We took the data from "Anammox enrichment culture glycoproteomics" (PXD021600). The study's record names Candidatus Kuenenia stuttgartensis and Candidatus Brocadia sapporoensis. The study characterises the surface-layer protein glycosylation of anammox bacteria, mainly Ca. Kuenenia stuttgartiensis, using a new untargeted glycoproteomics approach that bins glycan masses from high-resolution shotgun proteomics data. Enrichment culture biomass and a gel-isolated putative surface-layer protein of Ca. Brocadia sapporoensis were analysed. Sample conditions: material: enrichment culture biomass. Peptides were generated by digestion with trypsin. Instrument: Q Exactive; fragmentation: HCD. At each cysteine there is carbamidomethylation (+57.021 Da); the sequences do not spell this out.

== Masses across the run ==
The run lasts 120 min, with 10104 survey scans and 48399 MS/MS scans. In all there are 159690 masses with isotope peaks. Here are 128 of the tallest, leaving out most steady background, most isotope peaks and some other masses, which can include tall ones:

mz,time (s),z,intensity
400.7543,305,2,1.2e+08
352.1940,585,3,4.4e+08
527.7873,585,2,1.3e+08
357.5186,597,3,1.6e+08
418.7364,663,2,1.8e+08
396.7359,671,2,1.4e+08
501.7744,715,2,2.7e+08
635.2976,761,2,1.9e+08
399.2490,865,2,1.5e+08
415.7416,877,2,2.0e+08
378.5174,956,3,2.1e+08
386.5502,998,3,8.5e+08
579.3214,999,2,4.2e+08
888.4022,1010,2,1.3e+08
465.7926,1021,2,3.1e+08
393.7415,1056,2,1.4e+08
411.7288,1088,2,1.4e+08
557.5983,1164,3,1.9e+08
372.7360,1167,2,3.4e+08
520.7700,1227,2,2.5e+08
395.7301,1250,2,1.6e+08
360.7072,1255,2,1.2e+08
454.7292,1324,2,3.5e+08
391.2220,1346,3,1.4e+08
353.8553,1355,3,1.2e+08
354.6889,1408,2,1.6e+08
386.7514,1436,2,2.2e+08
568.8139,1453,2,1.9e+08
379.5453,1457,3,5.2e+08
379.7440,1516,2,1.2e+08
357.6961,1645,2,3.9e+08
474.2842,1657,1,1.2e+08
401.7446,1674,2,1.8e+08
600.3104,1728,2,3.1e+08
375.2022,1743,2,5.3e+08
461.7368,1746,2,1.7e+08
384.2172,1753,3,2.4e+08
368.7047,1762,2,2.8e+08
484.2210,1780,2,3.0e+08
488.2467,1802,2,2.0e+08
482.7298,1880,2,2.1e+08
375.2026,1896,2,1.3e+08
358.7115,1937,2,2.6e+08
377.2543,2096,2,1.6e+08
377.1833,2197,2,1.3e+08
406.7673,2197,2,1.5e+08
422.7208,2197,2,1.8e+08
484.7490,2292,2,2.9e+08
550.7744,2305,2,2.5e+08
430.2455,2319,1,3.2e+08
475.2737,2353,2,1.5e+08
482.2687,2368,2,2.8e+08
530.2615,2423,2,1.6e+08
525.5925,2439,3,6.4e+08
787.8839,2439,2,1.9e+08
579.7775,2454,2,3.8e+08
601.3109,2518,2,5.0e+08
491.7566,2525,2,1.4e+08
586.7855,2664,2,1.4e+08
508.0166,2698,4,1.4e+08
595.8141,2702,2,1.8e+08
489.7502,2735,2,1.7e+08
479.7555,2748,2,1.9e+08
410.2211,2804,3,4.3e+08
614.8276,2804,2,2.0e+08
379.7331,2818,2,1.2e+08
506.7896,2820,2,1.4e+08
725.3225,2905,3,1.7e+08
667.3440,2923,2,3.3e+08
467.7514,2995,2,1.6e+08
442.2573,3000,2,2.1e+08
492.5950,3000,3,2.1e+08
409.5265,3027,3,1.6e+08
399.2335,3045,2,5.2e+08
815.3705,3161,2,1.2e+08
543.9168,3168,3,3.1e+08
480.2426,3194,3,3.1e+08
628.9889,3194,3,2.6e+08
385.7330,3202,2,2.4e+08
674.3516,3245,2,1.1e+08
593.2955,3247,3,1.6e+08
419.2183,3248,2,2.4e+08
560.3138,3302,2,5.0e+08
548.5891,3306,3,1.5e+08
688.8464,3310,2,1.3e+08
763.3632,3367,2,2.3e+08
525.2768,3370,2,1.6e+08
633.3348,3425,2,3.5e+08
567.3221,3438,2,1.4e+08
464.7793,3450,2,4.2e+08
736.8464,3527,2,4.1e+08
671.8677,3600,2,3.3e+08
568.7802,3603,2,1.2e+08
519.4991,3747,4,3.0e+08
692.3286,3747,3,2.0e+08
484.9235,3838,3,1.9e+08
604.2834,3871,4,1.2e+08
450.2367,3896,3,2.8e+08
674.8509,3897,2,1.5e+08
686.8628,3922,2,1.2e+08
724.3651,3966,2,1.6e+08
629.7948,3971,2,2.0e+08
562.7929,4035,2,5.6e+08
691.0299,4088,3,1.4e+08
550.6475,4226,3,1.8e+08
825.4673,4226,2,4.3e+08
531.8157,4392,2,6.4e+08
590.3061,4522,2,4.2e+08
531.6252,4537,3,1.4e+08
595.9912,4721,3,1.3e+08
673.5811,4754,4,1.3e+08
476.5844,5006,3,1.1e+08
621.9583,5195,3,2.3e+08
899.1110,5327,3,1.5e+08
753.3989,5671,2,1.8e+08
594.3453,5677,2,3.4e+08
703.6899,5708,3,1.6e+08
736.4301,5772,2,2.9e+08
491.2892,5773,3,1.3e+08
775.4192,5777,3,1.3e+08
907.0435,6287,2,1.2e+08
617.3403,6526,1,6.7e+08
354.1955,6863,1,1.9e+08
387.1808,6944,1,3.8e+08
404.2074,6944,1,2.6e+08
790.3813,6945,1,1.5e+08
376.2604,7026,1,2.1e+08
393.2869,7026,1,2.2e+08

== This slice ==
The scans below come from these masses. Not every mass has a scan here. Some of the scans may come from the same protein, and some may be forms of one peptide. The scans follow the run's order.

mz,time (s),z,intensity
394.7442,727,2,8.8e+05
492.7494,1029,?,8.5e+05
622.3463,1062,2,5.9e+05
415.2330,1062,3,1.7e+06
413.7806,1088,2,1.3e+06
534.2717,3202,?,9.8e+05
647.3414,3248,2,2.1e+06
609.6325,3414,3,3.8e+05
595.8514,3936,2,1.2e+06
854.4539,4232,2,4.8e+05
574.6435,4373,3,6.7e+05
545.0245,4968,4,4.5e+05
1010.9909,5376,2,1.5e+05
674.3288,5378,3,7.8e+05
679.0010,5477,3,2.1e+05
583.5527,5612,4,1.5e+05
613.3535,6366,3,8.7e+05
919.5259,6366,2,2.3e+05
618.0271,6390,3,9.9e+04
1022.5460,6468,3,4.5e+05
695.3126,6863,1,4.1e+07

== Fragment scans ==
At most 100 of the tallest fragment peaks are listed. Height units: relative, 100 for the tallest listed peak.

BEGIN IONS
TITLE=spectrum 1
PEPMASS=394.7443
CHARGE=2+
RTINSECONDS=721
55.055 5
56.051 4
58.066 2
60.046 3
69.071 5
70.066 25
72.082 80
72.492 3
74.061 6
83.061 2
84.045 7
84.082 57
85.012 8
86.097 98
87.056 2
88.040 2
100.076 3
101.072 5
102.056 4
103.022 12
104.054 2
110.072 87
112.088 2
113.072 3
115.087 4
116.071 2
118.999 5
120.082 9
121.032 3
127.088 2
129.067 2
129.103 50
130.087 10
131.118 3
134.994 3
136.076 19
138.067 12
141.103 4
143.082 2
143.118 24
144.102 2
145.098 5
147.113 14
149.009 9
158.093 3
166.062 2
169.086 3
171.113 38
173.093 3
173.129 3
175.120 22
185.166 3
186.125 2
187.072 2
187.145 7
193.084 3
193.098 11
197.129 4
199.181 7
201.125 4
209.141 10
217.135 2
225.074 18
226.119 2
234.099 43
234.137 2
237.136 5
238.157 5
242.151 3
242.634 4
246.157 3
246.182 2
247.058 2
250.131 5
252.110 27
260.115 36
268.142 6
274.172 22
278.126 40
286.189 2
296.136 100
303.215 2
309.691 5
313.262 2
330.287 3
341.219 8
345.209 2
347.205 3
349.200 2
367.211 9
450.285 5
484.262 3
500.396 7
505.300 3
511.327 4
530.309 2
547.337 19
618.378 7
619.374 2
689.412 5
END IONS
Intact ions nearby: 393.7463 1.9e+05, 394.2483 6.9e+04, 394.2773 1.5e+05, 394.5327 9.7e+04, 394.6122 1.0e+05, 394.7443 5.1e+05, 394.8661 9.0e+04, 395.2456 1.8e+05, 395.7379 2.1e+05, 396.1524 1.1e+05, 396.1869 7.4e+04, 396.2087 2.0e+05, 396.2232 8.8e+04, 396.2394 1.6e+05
Ion assignments:
- 175.120: y1
- 303.215: y2
- 450.285: y3
- 547.337: y4
- 274.172: y4^2
- 618.378: y5
- 309.691: y5^2
- 689.412: y6
- 345.209: y6^2
- 171.113: b2
- 242.151: b3
- 158.093: y1-NH3
- 286.189: y2-NH3
- 530.309: y4-NH3
- 143.118: a2
- 70.066: Imm-P
- 72.082: Imm-V
- 84.082: Imm-K-NH3
- 112.088: Imm-R-NH3
- 120.082: Imm-F
Peptide: VAAPFKR (99%)

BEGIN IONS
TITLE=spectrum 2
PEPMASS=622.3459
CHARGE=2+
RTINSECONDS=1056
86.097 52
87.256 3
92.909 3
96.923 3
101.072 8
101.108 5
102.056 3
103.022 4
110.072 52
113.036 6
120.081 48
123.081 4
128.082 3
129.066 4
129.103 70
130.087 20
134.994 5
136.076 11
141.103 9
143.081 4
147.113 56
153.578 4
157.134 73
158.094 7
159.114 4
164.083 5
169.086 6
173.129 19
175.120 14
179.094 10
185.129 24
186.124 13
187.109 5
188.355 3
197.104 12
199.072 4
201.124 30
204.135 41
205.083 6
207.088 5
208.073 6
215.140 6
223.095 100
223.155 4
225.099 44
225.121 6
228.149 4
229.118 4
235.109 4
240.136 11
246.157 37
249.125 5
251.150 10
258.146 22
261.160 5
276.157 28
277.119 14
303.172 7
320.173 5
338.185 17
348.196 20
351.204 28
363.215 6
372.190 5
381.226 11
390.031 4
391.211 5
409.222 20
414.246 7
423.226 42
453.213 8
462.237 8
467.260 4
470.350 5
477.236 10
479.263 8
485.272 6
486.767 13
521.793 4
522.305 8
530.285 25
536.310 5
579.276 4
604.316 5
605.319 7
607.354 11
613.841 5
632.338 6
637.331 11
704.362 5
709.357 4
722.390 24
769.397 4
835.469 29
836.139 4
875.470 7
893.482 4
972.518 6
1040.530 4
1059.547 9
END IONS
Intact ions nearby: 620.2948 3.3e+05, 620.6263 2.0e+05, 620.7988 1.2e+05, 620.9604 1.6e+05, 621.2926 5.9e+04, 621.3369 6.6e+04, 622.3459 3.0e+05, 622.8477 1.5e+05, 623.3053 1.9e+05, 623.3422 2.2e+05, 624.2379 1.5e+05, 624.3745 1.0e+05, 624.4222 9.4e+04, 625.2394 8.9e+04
Ion assignments:
- 147.113: y1
- 204.135: y2
- 351.204: y3
- 479.263: y4
- 607.354: y5
- 722.390: y6
- 835.469: y7
- 972.518: y8
- 486.767: y8^2
- 1059.547: y9
- 530.285: y9^2
- 185.129: b2
- 409.222: b4
- 522.305: b5
- 637.331: b6
- 893.482: b8
- 129.103: y1-H2O
- 130.087: y1-NH3
- 186.124: y2-H2O
- 187.109: y2-NH3
- 462.237: y4-NH3
- 391.211: b4-H2O
- 875.470: b8-H2O
- 157.134: a2
- 381.226: a4
- 613.841: prec-NH3^2
- 173.129: int(IS-CO)
- 197.104: int(SH-CO)
- 201.124: int(IS)
- 207.088: int(SH-H2O)
- 223.155: int(HI-CO)
- 225.099: int(SH)
- 229.118: int(ID)
- 251.150: int(HI)
- 320.173: int(ISH-H2O)
- 338.185: int(ISH)
- 372.190: int(DKQ)
- 453.213: int(SHID)
- 485.272: int(IDKQ)
- 86.097: Imm-L/I
- 101.072: Imm-Q
- 101.108: Imm-K
- 110.072: Imm-H
- 120.081: Imm-F
Peptide: AISHIDKQFGK (99%)

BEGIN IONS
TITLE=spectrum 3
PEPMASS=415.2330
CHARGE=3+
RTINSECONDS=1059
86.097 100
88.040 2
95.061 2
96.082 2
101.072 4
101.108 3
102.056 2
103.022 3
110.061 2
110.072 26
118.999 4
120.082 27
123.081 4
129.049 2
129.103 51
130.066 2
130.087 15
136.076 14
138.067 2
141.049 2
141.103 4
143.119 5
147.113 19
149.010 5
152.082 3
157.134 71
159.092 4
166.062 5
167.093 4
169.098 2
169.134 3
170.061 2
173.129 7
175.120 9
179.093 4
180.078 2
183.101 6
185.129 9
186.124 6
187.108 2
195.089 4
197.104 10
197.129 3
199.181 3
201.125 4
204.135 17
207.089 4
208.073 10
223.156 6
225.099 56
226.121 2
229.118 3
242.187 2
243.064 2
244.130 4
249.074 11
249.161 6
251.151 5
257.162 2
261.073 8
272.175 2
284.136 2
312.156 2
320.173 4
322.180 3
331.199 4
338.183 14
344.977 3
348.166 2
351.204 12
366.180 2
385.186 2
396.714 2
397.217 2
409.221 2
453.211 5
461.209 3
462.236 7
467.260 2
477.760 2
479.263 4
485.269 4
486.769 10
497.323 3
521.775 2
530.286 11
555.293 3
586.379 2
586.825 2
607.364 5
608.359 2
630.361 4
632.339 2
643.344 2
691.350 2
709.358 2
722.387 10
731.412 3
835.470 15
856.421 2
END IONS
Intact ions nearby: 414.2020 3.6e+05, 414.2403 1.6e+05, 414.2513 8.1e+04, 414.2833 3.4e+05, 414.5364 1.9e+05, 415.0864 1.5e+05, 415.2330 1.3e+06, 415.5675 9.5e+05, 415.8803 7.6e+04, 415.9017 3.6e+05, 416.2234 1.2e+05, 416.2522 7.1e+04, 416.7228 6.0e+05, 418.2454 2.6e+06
Same neutral mass as scan 2, at another charge and at about the same time. Shared peaks include scan 2's y2, y3, y4, y5, y6, y7, y8^2 and y9^2.
Ion assignments:
- 147.113: y1
- 204.135: y2
- 351.204: y3
- 479.263: y4
- 607.364: y5
- 722.387: y6
- 835.470: y7
- 486.769: y8^2
- 530.286: y9^2
- 586.825: y10^2
- 185.129: b2
- 409.221: b4
- 129.103: y1-H2O
- 130.087: y1-NH3
- 186.124: y2-H2O
- 187.108: y2-NH3
- 462.236: y4-NH3
- 477.760: y8-H2O^2
- 521.775: y9-NH3^2
- 157.134: a2
- 173.129: int(IS-CO)
- 197.104: int(SH-CO)
- 201.125: int(IS)
- 207.089: int(SH-H2O)
- 223.156: int(HI-CO)
- 225.099: int(SH)
- 229.118: int(ID)
- 244.130: int(DK)
- 251.151: int(HI)
- 257.162: int(KQ)
- 320.173: int(ISH-H2O)
- 338.183: int(ISH)
- 366.180: int(HID)
- 453.211: int(SHID)
- 86.097: Imm-L/I
- 88.040: Imm-D
- 101.072: Imm-Q
- 101.108: Imm-K
- 110.072: Imm-H
- 120.082: Imm-F
Peptide: AISHIDKQFGK (99%)

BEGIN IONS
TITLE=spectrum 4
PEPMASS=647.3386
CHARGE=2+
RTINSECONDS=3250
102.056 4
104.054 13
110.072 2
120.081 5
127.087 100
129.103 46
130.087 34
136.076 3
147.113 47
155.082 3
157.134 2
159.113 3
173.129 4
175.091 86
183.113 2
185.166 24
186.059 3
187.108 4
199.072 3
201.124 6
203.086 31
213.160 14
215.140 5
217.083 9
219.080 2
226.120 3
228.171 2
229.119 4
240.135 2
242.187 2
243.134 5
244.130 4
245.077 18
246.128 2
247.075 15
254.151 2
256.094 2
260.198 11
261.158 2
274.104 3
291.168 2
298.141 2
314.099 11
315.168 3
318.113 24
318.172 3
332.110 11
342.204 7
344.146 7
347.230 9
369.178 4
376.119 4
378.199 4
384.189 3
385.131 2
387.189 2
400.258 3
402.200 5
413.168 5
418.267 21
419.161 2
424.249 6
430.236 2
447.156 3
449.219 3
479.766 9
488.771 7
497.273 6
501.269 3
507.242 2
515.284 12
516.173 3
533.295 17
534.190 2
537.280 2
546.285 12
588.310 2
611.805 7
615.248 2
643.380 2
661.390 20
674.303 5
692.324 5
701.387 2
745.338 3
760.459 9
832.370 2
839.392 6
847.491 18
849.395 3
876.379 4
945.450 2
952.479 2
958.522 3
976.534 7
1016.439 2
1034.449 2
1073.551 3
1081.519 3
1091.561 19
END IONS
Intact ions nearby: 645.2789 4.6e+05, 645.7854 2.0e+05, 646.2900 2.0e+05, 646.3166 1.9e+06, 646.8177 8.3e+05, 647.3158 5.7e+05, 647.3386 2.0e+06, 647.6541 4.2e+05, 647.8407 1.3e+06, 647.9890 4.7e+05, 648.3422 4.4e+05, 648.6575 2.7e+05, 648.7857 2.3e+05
Ion assignments:
- 147.113: y1
- 291.168: y3
- 378.199: y4
- 507.242: y5
- 692.324: y7
- 839.392: y8
- 952.479: y9
- 1081.519: y10
- 213.160: b2
- 342.204: b3
- 129.103: y1-H2O
- 130.087: y1-NH3
- 187.108: y2-NH3
- 185.166: a2
- 102.056: Imm-E
- 120.081: Imm-F
Peptide: VIEIFGQESSGK (99%)

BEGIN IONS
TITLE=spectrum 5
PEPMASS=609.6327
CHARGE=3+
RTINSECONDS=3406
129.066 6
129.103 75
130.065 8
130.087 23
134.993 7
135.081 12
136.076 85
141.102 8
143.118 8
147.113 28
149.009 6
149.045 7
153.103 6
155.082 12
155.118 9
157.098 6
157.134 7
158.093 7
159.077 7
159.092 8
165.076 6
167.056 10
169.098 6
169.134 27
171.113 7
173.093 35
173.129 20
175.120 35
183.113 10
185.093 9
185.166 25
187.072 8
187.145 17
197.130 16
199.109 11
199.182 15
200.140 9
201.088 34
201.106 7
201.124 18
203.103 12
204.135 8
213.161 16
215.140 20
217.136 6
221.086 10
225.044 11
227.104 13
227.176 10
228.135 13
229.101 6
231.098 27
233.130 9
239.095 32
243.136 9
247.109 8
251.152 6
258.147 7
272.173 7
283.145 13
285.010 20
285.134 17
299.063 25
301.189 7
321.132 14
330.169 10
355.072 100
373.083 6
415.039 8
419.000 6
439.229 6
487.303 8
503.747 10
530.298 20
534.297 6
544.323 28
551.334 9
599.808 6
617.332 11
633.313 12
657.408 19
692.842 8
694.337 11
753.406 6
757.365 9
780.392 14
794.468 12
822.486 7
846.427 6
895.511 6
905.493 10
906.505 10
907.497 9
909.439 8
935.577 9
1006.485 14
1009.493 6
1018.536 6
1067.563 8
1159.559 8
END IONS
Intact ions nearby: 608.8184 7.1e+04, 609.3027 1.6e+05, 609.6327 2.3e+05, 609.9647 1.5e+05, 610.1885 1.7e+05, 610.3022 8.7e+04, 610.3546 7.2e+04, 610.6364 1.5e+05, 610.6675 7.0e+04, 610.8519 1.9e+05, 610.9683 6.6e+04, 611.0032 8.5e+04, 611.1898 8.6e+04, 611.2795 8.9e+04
Ion assignments:
- 175.120: y1
- 487.303: y4
- 544.323: y5
- 657.408: y6
- 794.468: y7
- 895.511: y8
- 1067.563: y10
- 599.808: y11^2
- 692.842: y13^2
- 757.365: y14^2
- 201.088: b2
- 158.093: y1-NH3
- 173.093: a2
Peptide: AEIEGEMGDTHIGLQAR (99%)

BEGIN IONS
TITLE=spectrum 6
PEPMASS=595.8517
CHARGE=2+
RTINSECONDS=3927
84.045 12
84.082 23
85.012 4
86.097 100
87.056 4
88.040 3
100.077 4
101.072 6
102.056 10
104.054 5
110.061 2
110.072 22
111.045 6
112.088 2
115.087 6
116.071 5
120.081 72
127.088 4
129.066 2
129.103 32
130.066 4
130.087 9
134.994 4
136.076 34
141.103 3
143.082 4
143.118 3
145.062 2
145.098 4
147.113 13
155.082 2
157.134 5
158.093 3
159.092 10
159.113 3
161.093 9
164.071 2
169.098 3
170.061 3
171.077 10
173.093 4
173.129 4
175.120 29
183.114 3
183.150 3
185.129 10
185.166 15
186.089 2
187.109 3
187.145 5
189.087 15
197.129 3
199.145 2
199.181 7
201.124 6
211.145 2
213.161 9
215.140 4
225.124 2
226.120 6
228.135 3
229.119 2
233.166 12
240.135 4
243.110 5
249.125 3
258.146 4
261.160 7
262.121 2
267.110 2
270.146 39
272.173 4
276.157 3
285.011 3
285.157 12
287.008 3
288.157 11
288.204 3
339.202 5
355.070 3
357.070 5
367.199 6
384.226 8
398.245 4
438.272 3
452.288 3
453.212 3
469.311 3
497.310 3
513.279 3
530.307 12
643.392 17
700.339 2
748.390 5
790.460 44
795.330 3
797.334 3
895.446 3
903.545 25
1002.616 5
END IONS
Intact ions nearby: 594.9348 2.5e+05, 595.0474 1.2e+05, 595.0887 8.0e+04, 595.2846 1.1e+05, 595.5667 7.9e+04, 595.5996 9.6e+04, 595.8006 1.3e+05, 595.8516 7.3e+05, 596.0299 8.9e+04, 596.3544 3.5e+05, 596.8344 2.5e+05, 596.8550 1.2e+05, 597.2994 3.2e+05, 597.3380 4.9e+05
Ion assignments:
- 175.120: y1
- 288.204: y2
- 530.307: y4
- 643.392: y5
- 790.460: y6
- 903.545: y7
- 1002.616: y8
- 189.087: b2
- 288.157: b3
- 158.093: y1-NH3
- 513.279: y4-NH3
- 171.077: b2-H2O
- 270.146: b3-H2O
- 161.093: a2
- 159.113: int(SV-CO)
- 169.098: int(SV-H2O)
- 185.166: int(VI-CO)
- 187.109: int(SV)
- 213.161: int(VI)
- 228.135: int(IN)
- 233.166: int(IF-CO)
- 243.110: int(NQ)
- 261.160: int(IF)
- 84.045: Imm-Q-NH3
- 86.097: Imm-L/I
- 87.056: Imm-N
- 101.072: Imm-Q
- 112.088: Imm-R-NH3
- 120.081: Imm-F
Peptide: TSVIFINQIR (99%)

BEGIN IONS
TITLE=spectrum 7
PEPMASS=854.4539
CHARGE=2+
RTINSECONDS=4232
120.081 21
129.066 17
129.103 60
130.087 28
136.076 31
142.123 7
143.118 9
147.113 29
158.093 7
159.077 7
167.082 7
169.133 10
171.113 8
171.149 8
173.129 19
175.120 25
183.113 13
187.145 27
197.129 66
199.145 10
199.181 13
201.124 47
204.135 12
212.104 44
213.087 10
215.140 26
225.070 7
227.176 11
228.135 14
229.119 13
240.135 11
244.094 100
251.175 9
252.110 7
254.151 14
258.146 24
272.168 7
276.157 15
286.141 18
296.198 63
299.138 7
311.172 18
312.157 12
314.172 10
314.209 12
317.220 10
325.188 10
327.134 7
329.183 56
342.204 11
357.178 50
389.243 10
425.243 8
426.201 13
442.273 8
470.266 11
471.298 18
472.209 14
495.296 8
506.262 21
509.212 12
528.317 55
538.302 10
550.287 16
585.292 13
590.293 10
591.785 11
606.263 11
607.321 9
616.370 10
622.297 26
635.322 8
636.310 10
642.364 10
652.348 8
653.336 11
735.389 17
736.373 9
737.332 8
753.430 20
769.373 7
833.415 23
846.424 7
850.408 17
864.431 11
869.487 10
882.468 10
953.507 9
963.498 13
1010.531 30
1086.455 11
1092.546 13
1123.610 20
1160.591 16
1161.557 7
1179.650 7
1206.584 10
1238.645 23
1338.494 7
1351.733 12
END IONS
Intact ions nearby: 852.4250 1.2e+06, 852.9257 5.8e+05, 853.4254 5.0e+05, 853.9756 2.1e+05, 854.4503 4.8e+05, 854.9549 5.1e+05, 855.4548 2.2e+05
Ion assignments:
- 147.113: y1
- 276.157: y2
- 389.243: y3
- 616.370: y5
- 753.430: y6
- 882.468: y7
- 953.507: y8
- 1010.531: y9
- 1123.610: y10
- 1238.645: y11
- 1351.733: y12
- 129.066: b2
- 244.094: b3
- 357.178: b4
- 470.266: b5
- 585.292: b6
- 1092.546: b11
- 1206.584: b12
- 129.103: y1-H2O
- 130.087: y1-NH3
- 258.146: y2-H2O
- 329.183: a4
- 286.141: int(GDI)
- 342.204: int(DIL)
Peptide: AGDILDLGAEHNIIEK (99%)

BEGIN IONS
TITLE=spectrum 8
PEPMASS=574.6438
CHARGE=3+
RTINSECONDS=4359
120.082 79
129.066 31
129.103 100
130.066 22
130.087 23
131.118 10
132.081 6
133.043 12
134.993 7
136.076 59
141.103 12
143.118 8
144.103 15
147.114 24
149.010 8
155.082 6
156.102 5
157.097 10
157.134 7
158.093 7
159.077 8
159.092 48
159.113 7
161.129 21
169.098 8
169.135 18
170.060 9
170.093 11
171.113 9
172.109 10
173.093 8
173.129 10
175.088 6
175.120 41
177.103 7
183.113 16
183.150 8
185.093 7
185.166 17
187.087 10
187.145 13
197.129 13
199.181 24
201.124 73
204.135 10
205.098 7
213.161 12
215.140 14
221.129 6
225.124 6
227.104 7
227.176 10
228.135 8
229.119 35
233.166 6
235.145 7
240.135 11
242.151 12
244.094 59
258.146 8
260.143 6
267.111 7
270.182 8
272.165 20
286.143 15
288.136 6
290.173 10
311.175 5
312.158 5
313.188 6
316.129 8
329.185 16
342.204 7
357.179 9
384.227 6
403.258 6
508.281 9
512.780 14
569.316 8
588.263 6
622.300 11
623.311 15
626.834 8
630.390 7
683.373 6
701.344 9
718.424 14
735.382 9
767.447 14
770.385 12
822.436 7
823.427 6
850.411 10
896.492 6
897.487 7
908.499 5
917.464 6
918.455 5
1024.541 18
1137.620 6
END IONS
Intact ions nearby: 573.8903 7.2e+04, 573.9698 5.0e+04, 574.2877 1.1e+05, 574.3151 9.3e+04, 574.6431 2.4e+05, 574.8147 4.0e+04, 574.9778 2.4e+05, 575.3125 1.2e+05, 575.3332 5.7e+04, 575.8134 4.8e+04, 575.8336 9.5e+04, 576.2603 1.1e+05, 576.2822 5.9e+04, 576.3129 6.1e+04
Relative to scan 7, this peptide measures about 14.02 Da heavier. Recurring here: that scan's b2, b3, b4 and y1. Shifted by that mass: that scan's y2 to 290.173, y3 to 403.258, y5 to 630.390, y6 to 767.447, y7 to 896.492.
Ion assignments:
- 147.114: y1
- 290.173: y2
- 403.258: y3
- 630.390: y5
- 767.447: y6
- 384.227: y6^2
- 896.492: y7
- 1024.541: y9
- 512.780: y9^2
- 1137.620: y10
- 569.316: y10^2
- 626.834: y11^2
- 683.373: y12^2
- 129.066: b2
- 244.094: b3
- 357.179: b4
- 129.103: y1-H2O
- 130.087: y1-NH3
- 272.165: y2-H2O
- 329.185: a4
- 897.487: y7+i
Peptide: AGDILDLGAEHNIIE[Methyl]K (90%)

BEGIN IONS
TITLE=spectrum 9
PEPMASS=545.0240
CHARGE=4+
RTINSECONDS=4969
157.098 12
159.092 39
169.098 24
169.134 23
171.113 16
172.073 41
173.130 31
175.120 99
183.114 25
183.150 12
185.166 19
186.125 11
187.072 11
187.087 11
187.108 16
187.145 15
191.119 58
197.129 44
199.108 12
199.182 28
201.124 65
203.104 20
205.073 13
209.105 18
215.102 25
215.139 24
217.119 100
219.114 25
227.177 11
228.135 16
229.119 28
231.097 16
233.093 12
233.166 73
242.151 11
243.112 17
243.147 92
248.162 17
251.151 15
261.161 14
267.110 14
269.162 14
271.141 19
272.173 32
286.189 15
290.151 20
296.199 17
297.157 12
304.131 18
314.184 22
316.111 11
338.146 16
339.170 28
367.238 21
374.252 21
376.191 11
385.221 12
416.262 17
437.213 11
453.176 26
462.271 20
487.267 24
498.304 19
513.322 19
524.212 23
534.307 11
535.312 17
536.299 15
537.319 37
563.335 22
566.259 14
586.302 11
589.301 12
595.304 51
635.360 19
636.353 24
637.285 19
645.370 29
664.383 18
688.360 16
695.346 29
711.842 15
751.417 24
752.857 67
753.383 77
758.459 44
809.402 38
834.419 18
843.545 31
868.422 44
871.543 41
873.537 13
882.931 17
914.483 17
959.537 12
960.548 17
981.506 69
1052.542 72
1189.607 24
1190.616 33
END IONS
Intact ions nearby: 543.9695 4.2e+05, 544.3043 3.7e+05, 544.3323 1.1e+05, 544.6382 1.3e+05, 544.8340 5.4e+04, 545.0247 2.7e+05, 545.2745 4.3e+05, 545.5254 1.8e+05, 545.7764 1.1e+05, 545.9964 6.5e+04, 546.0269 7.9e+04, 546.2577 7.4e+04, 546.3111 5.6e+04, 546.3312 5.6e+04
Ion assignments:
- 175.120: y1
- 374.252: y3
- 537.319: y4
- 269.162: y4^2
- 868.422: y7
- 981.506: y8
- 1052.542: y9
- 1189.607: y10
- 595.304: y10^2
- 695.346: y12^2
- 752.857: y13^2
- 809.402: y14^2
- 882.931: y15^2
- 172.073: b3
- 271.141: b4
- 286.189: y2-NH3
- 586.302: y10-H2O^2
- 243.147: a4
- 228.135: int(GVA)
- 242.151: int(VAA)
- 290.151: int(AAF)
- 338.146: int(AEH)
- 376.191: int(FID)
- 437.213: int(HALD)
- 453.176: int(DAEH)
- 1190.616: y10+i
Peptide: GGGVAAFIDAEHALDSEYAKR (99%)

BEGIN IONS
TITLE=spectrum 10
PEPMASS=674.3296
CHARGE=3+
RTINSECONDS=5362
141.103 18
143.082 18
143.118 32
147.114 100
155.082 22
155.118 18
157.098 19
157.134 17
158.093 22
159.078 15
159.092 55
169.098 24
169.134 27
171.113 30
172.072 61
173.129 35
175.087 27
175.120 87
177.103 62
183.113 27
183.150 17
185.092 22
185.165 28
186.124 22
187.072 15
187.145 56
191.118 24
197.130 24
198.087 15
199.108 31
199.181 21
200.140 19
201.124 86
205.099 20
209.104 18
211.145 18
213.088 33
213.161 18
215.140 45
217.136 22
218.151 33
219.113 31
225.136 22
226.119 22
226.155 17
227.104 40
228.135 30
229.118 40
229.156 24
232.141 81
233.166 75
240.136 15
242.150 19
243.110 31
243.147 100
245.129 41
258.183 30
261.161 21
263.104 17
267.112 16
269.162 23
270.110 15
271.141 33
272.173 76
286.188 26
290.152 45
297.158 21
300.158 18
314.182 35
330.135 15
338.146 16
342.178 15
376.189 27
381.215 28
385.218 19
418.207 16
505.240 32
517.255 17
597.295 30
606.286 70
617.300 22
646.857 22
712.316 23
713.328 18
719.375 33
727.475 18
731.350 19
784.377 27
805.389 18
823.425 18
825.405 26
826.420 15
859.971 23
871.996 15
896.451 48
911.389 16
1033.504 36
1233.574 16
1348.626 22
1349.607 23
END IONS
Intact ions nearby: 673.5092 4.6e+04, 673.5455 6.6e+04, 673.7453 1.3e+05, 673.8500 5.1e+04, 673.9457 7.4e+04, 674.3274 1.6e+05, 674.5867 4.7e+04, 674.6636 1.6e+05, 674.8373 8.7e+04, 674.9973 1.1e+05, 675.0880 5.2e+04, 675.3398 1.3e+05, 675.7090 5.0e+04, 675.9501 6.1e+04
Compared with scan 9, the neutral mass is about 156.10 Da lighter. The peaks in common include scan 9's b3 and b4. Shifted by that mass: scan 9's y3 to 218.151 (y2 here), y4 to 381.215 (y3 here), y7 to 712.316 (y6 here), y8 to 825.405 (y7 here), y9 to 896.451 (y8 here).
Ion assignments:
- 147.114: y1
- 218.151: y2
- 381.215: y3
- 597.295: y5
- 712.316: y6
- 825.405: y7
- 896.451: y8
- 1033.504: y9
- 517.255: y9^2
- 1233.574: y11
- 617.300: y11^2
- 1348.626: y12
- 731.350: y13^2
- 172.072: b3
- 271.141: b4
- 342.178: b5
- 200.140: y2-H2O
- 201.124: y2-NH3
- 243.147: a4
- 314.182: a5
- 228.135: int(GVA)
- 242.150: int(VAA)
- 290.152: int(AAF)
- 300.158: int(IDA)
- 338.146: int(AEH)
- 376.189: int(FID)
Peptide: GGGVAAFIDAEHALDSEYAK (99%)

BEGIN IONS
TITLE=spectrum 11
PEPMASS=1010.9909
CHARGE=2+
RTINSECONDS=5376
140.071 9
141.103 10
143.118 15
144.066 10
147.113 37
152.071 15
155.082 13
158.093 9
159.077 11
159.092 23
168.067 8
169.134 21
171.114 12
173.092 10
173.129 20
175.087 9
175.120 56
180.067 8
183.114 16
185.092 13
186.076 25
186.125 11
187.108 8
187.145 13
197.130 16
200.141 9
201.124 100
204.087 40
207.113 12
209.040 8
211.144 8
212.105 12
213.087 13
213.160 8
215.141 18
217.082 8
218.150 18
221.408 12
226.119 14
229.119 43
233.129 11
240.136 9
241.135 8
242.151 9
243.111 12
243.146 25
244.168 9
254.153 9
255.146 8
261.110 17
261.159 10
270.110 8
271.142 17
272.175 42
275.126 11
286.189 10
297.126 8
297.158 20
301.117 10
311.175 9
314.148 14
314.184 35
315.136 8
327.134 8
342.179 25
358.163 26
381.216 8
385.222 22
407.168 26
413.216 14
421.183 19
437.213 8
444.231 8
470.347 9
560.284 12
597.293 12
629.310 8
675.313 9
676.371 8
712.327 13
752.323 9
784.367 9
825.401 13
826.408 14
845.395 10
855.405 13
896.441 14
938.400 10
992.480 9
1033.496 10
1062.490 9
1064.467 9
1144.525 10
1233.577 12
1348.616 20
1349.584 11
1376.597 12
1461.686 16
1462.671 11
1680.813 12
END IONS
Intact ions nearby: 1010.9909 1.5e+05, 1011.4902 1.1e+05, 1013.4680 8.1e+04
The same neutral mass as scan 10, in a different charge state and at about the same time. Recurring here: that scan's y3, y5, y6, y7, y8, y9, y11 and y12.
Ion assignments:
- 147.113: y1
- 218.150: y2
- 381.216: y3
- 597.293: y5
- 712.327: y6
- 825.401: y7
- 896.441: y8
- 1033.496: y9
- 1233.577: y11
- 1348.616: y12
- 1461.686: y13
- 271.142: b4
- 342.179: b5
- 413.216: b6
- 560.284: b7
- 200.141: y2-H2O
- 201.124: y2-NH3
- 1144.525: y10-H2O
- 243.146: a4
- 314.184: a5
- 385.222: a6
- 242.151: int(VAA)
- 437.213: int(HALD)
Peptide: GGGVAAFIDAEHALDSEYAK (99%)

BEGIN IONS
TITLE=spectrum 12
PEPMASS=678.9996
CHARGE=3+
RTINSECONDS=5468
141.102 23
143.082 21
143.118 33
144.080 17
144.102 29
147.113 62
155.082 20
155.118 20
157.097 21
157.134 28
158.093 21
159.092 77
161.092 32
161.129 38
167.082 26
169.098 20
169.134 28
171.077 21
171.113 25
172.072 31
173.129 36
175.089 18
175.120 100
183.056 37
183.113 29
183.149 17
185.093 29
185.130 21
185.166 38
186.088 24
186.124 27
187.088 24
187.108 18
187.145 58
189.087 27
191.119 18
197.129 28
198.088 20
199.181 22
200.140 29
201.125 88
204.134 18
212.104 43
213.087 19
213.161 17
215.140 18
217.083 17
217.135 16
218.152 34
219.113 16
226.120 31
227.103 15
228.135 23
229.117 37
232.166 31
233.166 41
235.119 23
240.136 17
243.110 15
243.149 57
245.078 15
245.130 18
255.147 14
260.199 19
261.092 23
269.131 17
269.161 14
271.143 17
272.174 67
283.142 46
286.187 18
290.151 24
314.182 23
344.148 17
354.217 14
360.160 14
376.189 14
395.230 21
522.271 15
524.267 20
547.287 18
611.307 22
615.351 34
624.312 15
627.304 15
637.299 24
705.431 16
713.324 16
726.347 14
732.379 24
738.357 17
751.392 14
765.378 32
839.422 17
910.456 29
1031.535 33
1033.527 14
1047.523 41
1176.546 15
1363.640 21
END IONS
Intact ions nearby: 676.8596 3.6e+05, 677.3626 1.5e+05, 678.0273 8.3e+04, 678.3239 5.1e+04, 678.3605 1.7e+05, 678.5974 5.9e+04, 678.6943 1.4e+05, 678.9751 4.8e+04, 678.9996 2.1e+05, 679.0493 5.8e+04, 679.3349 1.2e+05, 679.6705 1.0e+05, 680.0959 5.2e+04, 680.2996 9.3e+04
Ion assignments:
- 161.129: y1
- 232.166: y2
- 395.230: y3
- 524.267: y4
- 611.307: y5
- 839.422: y7
- 910.456: y8
- 1047.523: y9
- 1176.546: y10
- 738.357: y13^2
- 172.072: b3
- 271.143: b4
- 143.118: y1-H2O
- 144.102: y1-NH3
- 215.140: y2-NH3
Peptide: GGGVAAFIDAEHALDSEYAK[Methyl] (35%)

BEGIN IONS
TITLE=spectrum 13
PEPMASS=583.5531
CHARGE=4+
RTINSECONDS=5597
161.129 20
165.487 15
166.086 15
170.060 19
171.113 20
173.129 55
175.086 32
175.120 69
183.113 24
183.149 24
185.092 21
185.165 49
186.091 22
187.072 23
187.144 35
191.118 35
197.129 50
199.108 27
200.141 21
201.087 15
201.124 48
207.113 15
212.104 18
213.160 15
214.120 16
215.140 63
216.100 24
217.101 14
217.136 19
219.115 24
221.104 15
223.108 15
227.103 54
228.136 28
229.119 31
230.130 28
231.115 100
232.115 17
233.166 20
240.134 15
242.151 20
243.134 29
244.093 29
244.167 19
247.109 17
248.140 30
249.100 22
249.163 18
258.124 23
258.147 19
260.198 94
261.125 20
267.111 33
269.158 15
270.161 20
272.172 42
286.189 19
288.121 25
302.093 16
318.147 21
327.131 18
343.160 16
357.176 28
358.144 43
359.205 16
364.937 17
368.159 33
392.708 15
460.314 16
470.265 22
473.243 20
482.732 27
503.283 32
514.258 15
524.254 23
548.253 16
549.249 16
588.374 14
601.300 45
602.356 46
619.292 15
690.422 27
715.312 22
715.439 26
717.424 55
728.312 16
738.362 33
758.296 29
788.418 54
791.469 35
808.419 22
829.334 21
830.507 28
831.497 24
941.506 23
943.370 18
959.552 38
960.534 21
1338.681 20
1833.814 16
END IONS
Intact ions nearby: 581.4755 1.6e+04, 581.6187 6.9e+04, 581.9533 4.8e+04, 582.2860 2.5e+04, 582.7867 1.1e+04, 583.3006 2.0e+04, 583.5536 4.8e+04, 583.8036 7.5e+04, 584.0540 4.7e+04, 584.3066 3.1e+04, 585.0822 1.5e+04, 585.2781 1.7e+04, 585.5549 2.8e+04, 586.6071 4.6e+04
Ion assignments:
- 260.198: y2
- 187.144: y3^2
- 460.314: y4
- 588.374: y5
- 717.424: y6
- 359.205: y6^2
- 830.507: y7
- 959.552: y8
- 788.418: y13^2
- 258.124: b2-H2O
- 473.243: b4-NH3
- 601.300: b5-H2O
- 738.362: b6-H2O
- 482.732: b8-H2O^2
- 548.253: b9-H2O^2
- 248.140: a2
Peptide: QFLTEHPEMMKEIEQSILK (90%)

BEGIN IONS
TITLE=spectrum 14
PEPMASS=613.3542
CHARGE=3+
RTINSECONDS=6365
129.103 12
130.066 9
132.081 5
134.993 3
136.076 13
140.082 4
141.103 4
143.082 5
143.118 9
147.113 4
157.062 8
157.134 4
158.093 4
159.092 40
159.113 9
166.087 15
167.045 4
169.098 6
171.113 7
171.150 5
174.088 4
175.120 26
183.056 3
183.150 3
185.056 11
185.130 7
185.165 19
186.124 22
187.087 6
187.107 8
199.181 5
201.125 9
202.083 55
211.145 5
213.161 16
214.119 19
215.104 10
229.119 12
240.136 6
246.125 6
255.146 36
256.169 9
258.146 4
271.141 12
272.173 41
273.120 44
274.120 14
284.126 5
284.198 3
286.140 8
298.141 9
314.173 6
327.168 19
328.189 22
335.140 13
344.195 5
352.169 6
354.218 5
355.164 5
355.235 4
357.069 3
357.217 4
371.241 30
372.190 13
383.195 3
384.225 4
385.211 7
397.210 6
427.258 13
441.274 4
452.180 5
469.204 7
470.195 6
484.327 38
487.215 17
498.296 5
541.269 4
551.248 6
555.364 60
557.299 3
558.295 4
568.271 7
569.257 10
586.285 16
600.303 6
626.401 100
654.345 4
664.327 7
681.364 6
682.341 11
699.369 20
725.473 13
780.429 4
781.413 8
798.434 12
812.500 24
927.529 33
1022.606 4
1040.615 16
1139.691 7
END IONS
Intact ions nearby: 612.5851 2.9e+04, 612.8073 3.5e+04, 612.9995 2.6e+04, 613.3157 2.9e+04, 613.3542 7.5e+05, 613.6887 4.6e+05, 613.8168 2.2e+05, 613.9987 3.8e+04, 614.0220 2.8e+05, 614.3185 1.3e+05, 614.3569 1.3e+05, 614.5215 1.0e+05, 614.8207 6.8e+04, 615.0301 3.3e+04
Ion assignments:
- 175.120: y1
- 272.173: y2
- 371.241: y3
- 186.124: y3^2
- 484.327: y4
- 555.364: y5
- 626.401: y6
- 725.473: y7
- 812.500: y8
- 927.529: y9
- 1040.615: y10
- 1139.691: y11
- 202.083: b2
- 273.120: b3
- 372.190: b4
- 487.215: b5
- 586.285: b6
- 699.369: b7
- 798.434: b8
- 158.093: y1-NH3
- 255.146: y2-NH3
- 354.218: y3-NH3
- 1022.606: y10-H2O
- 185.056: b2-NH3
- 355.164: b4-NH3
- 469.204: b5-H2O
- 568.271: b6-H2O
- 569.257: b6-NH3
- 681.364: b7-H2O
- 682.341: b7-NH3
- 780.429: b8-H2O
- 781.413: b8-NH3
- 174.088: a2
- 344.195: a4
- 143.082: int(AA)
- 143.118: int(AV-CO)
- 157.134: int(AL-CO)
- 159.113: int(SV-CO)
- 169.098: int(SV-H2O)
- 171.113: int(AV)
- 185.130: int(AL)
- 185.165: int(VI-CO)
- 187.107: int(SV)
- 201.125: int(ID-CO)
- 213.161: int(VI)
- 215.104: int(VD)
- 229.119: int(ID)
- 240.136: int(SVA-H2O)
- 256.169: int(AAL)
- 258.146: int(SVA)
- 284.198: int(ALV)
- 286.140: int(AVD)
- 314.173: int(VDV)
- 328.189: int(DVI)
- 355.235: int(VAAL)
- 385.211: int(AVDV)
- 427.258: int(VDVI)
- 441.274: int(IVID)
Peptide: SNAVDVIVIDSVAALVPR (99%)

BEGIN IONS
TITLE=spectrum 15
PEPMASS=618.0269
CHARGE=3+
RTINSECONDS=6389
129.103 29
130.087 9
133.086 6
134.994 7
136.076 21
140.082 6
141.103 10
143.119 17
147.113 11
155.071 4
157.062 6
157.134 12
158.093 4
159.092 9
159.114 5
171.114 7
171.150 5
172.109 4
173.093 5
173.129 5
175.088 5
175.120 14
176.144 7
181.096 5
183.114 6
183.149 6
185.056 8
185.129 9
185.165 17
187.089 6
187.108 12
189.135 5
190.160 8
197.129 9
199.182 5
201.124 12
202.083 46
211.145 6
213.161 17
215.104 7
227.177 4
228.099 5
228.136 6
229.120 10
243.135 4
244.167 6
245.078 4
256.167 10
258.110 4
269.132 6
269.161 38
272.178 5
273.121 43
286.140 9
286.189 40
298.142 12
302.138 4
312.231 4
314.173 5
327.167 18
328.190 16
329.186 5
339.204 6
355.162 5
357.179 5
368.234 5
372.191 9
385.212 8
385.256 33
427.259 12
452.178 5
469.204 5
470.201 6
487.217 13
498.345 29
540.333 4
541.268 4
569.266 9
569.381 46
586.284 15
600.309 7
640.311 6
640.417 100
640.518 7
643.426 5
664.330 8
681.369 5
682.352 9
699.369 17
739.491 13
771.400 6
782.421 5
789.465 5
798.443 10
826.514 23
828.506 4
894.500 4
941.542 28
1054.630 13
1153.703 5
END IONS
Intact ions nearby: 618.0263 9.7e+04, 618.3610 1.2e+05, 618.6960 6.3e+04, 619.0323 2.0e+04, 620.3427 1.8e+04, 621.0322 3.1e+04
Against scan 14, the neutral mass is about 14.02 Da heavier. The peaks in common include scan 14's b2, b3, b4, b5, b6, b7 and b8. Moved by the same mass: that scan's y1 to 189.135, y2 to 286.189, y3 to 385.256, y4 to 498.345, y5 to 569.381.
Ion assignments:
- 189.135: y1
- 286.189: y2
- 385.256: y3
- 498.345: y4
- 569.381: y5
- 640.417: y6
- 739.491: y7
- 826.514: y8
- 941.542: y9
- 1054.630: y10
- 1153.703: y11
- 202.083: b2
- 273.121: b3
- 372.191: b4
- 487.217: b5
- 586.284: b6
- 699.369: b7
- 798.443: b8
- 172.109: y1-NH3
- 269.161: y2-NH3
- 368.234: y3-NH3
- 185.056: b2-NH3
- 355.162: b4-NH3
- 469.204: b5-H2O
- 569.266: b6-NH3
- 681.369: b7-H2O
- 682.352: b7-NH3
- 894.500: b9-NH3
- 143.119: int(AV-CO)
- 157.134: int(AL-CO)
- 159.114: int(SV-CO)
- 171.114: int(AV)
- 185.129: int(AL)
- 185.165: int(VI-CO)
- 187.108: int(SV)
- 197.129: int(VP)
- 201.124: int(ID-CO)
- 213.161: int(VI)
- 215.104: int(VD)
- 229.120: int(ID)
- 256.167: int(AAL)
- 286.140: int(AVD)
- 302.138: int(DSV)
- 312.231: int(VIV)
- 314.173: int(VDV)
- 328.190: int(DVI)
- 329.186: int(SVAA)
- 385.212: int(AVDV)
- 427.259: int(VDVI)
Peptide: SNAVDVIVIDSVAALVPR[Methyl] (85%)

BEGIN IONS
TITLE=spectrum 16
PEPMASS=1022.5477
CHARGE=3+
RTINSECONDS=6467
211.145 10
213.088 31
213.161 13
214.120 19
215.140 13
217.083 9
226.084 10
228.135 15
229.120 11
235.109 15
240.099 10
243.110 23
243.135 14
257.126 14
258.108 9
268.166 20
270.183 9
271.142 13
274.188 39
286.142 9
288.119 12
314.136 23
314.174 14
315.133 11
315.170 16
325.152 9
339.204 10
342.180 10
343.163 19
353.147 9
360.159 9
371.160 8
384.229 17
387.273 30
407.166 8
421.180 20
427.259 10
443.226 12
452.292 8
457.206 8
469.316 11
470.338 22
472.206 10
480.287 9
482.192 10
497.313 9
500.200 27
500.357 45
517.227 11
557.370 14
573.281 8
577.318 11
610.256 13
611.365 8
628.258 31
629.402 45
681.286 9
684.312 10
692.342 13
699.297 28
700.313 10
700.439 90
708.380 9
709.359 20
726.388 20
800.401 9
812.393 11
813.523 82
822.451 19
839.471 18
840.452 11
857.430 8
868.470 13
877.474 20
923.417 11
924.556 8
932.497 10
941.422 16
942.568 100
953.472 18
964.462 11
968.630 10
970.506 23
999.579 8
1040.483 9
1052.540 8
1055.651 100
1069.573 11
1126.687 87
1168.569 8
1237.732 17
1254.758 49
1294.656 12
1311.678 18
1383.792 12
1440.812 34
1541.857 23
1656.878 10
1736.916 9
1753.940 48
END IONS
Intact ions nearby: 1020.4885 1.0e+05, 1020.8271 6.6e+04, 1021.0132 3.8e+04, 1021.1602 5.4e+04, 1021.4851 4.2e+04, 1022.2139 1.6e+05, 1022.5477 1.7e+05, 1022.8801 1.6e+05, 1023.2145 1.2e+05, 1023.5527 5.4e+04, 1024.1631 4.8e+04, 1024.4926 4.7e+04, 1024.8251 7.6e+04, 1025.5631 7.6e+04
Ion assignments:
- 274.188: y2
- 387.273: y3
- 500.357: y4
- 629.402: y5
- 700.439: y6
- 813.523: y7
- 942.568: y8
- 1055.651: y9
- 1126.687: y10
- 1254.758: y11
- 1383.792: y12
- 1440.812: y13
- 1541.857: y14
- 1656.878: y15
- 1753.940: y16
- 877.474: y16^2
- 270.183: b3
- 384.229: b4
- 497.313: b5
- 726.388: b7
- 839.471: b8
- 970.506: b9
- 1069.573: b10
- 1311.678: b12
- 924.556: y8-H2O
- 1237.732: y11-NH3
- 1736.916: y16-NH3
- 868.470: y16-H2O^2
- 932.497: y17-H2O^2
- 480.287: b5-NH3
- 709.359: b7-NH3
- 953.472: b9-NH3
- 1052.540: b10-NH3
- 1294.656: b12-NH3
- 469.316: a5
- 213.088: int(PD)
- 213.161: int(LV)
- 214.120: int(VN)
- 215.140: int(LE-CO)
- 217.083: int(DT)
- 228.135: int(NL)
- 229.120: int(DL)
- 240.099: int(EQ-H2O)
- 243.110: int(NQ)
- 243.135: int(LE)
- 258.108: int(EQ)
- 271.142: int(GVN)
- 288.119: int(TGE)
- 314.136: int(PDT)
- 314.174: int(ALE)
- 315.133: int(GEQ)
- 342.180: int(NLN)
- 343.163: int(LND)
- 360.159: int(DLM)
- 371.160: int(PDTG)
- 427.259: int(ALEI)
- 457.206: int(NLND)
- 500.200: int(PDTGE)
- 628.258: int(PDTGEQ)
Peptide: LGVNLNDLMVNQPDTGEQALEIAELLVR at M+1 (99%)

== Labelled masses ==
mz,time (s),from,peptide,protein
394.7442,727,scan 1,VAAPFKR,recA
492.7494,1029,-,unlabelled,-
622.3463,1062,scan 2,AISHIDKQFGK,recA
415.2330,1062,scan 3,AISHIDKQFGK,recA
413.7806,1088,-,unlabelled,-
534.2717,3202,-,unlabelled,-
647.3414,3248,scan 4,VIEIFGQESSGK,recA
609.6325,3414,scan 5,AEIEGEMGDTHIGLQAR,recA
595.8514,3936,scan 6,TSVIFINQIR,recA
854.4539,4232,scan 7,AGDILDLGAEHNIIEK,recA
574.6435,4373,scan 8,AGDILDLGAEHNIIE[Methyl]K,recA
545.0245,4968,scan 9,GGGVAAFIDAEHALDSEYAKR,recA
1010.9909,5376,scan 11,GGGVAAFIDAEHALDSEYAK,recA
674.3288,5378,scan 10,GGGVAAFIDAEHALDSEYAK,recA
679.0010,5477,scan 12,GGGVAAFIDAEHALDSEYAK[Methyl] (only a guess),"recA, if the peptide is right"
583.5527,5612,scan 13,QFLTEHPEMMKEIEQSILK,recA
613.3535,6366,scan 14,SNAVDVIVIDSVAALVPR,recA
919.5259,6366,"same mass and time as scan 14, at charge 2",SNAVDVIVIDSVAALVPR,recA
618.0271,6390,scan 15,SNAVDVIVIDSVAALVPR[Methyl],recA
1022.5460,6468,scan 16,LGVNLNDLMVNQPDTGEQALEIAELLVR at M+1,recA
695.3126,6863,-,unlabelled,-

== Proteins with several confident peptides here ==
- Scans 1, 2, 3, 4, 5, 6, 7, 8, 9, 10, 11, 13, 14, 15 and 16: 11 peptides of Protein RecA (recA, Q1PYI7, Kuenenia stuttgartiensis). These scans cover residues 20-30, 68-79, 93-176, 194-203, 259-265, 279-294 and 315-333 of its 364 residues. Scan 12 may belong here too.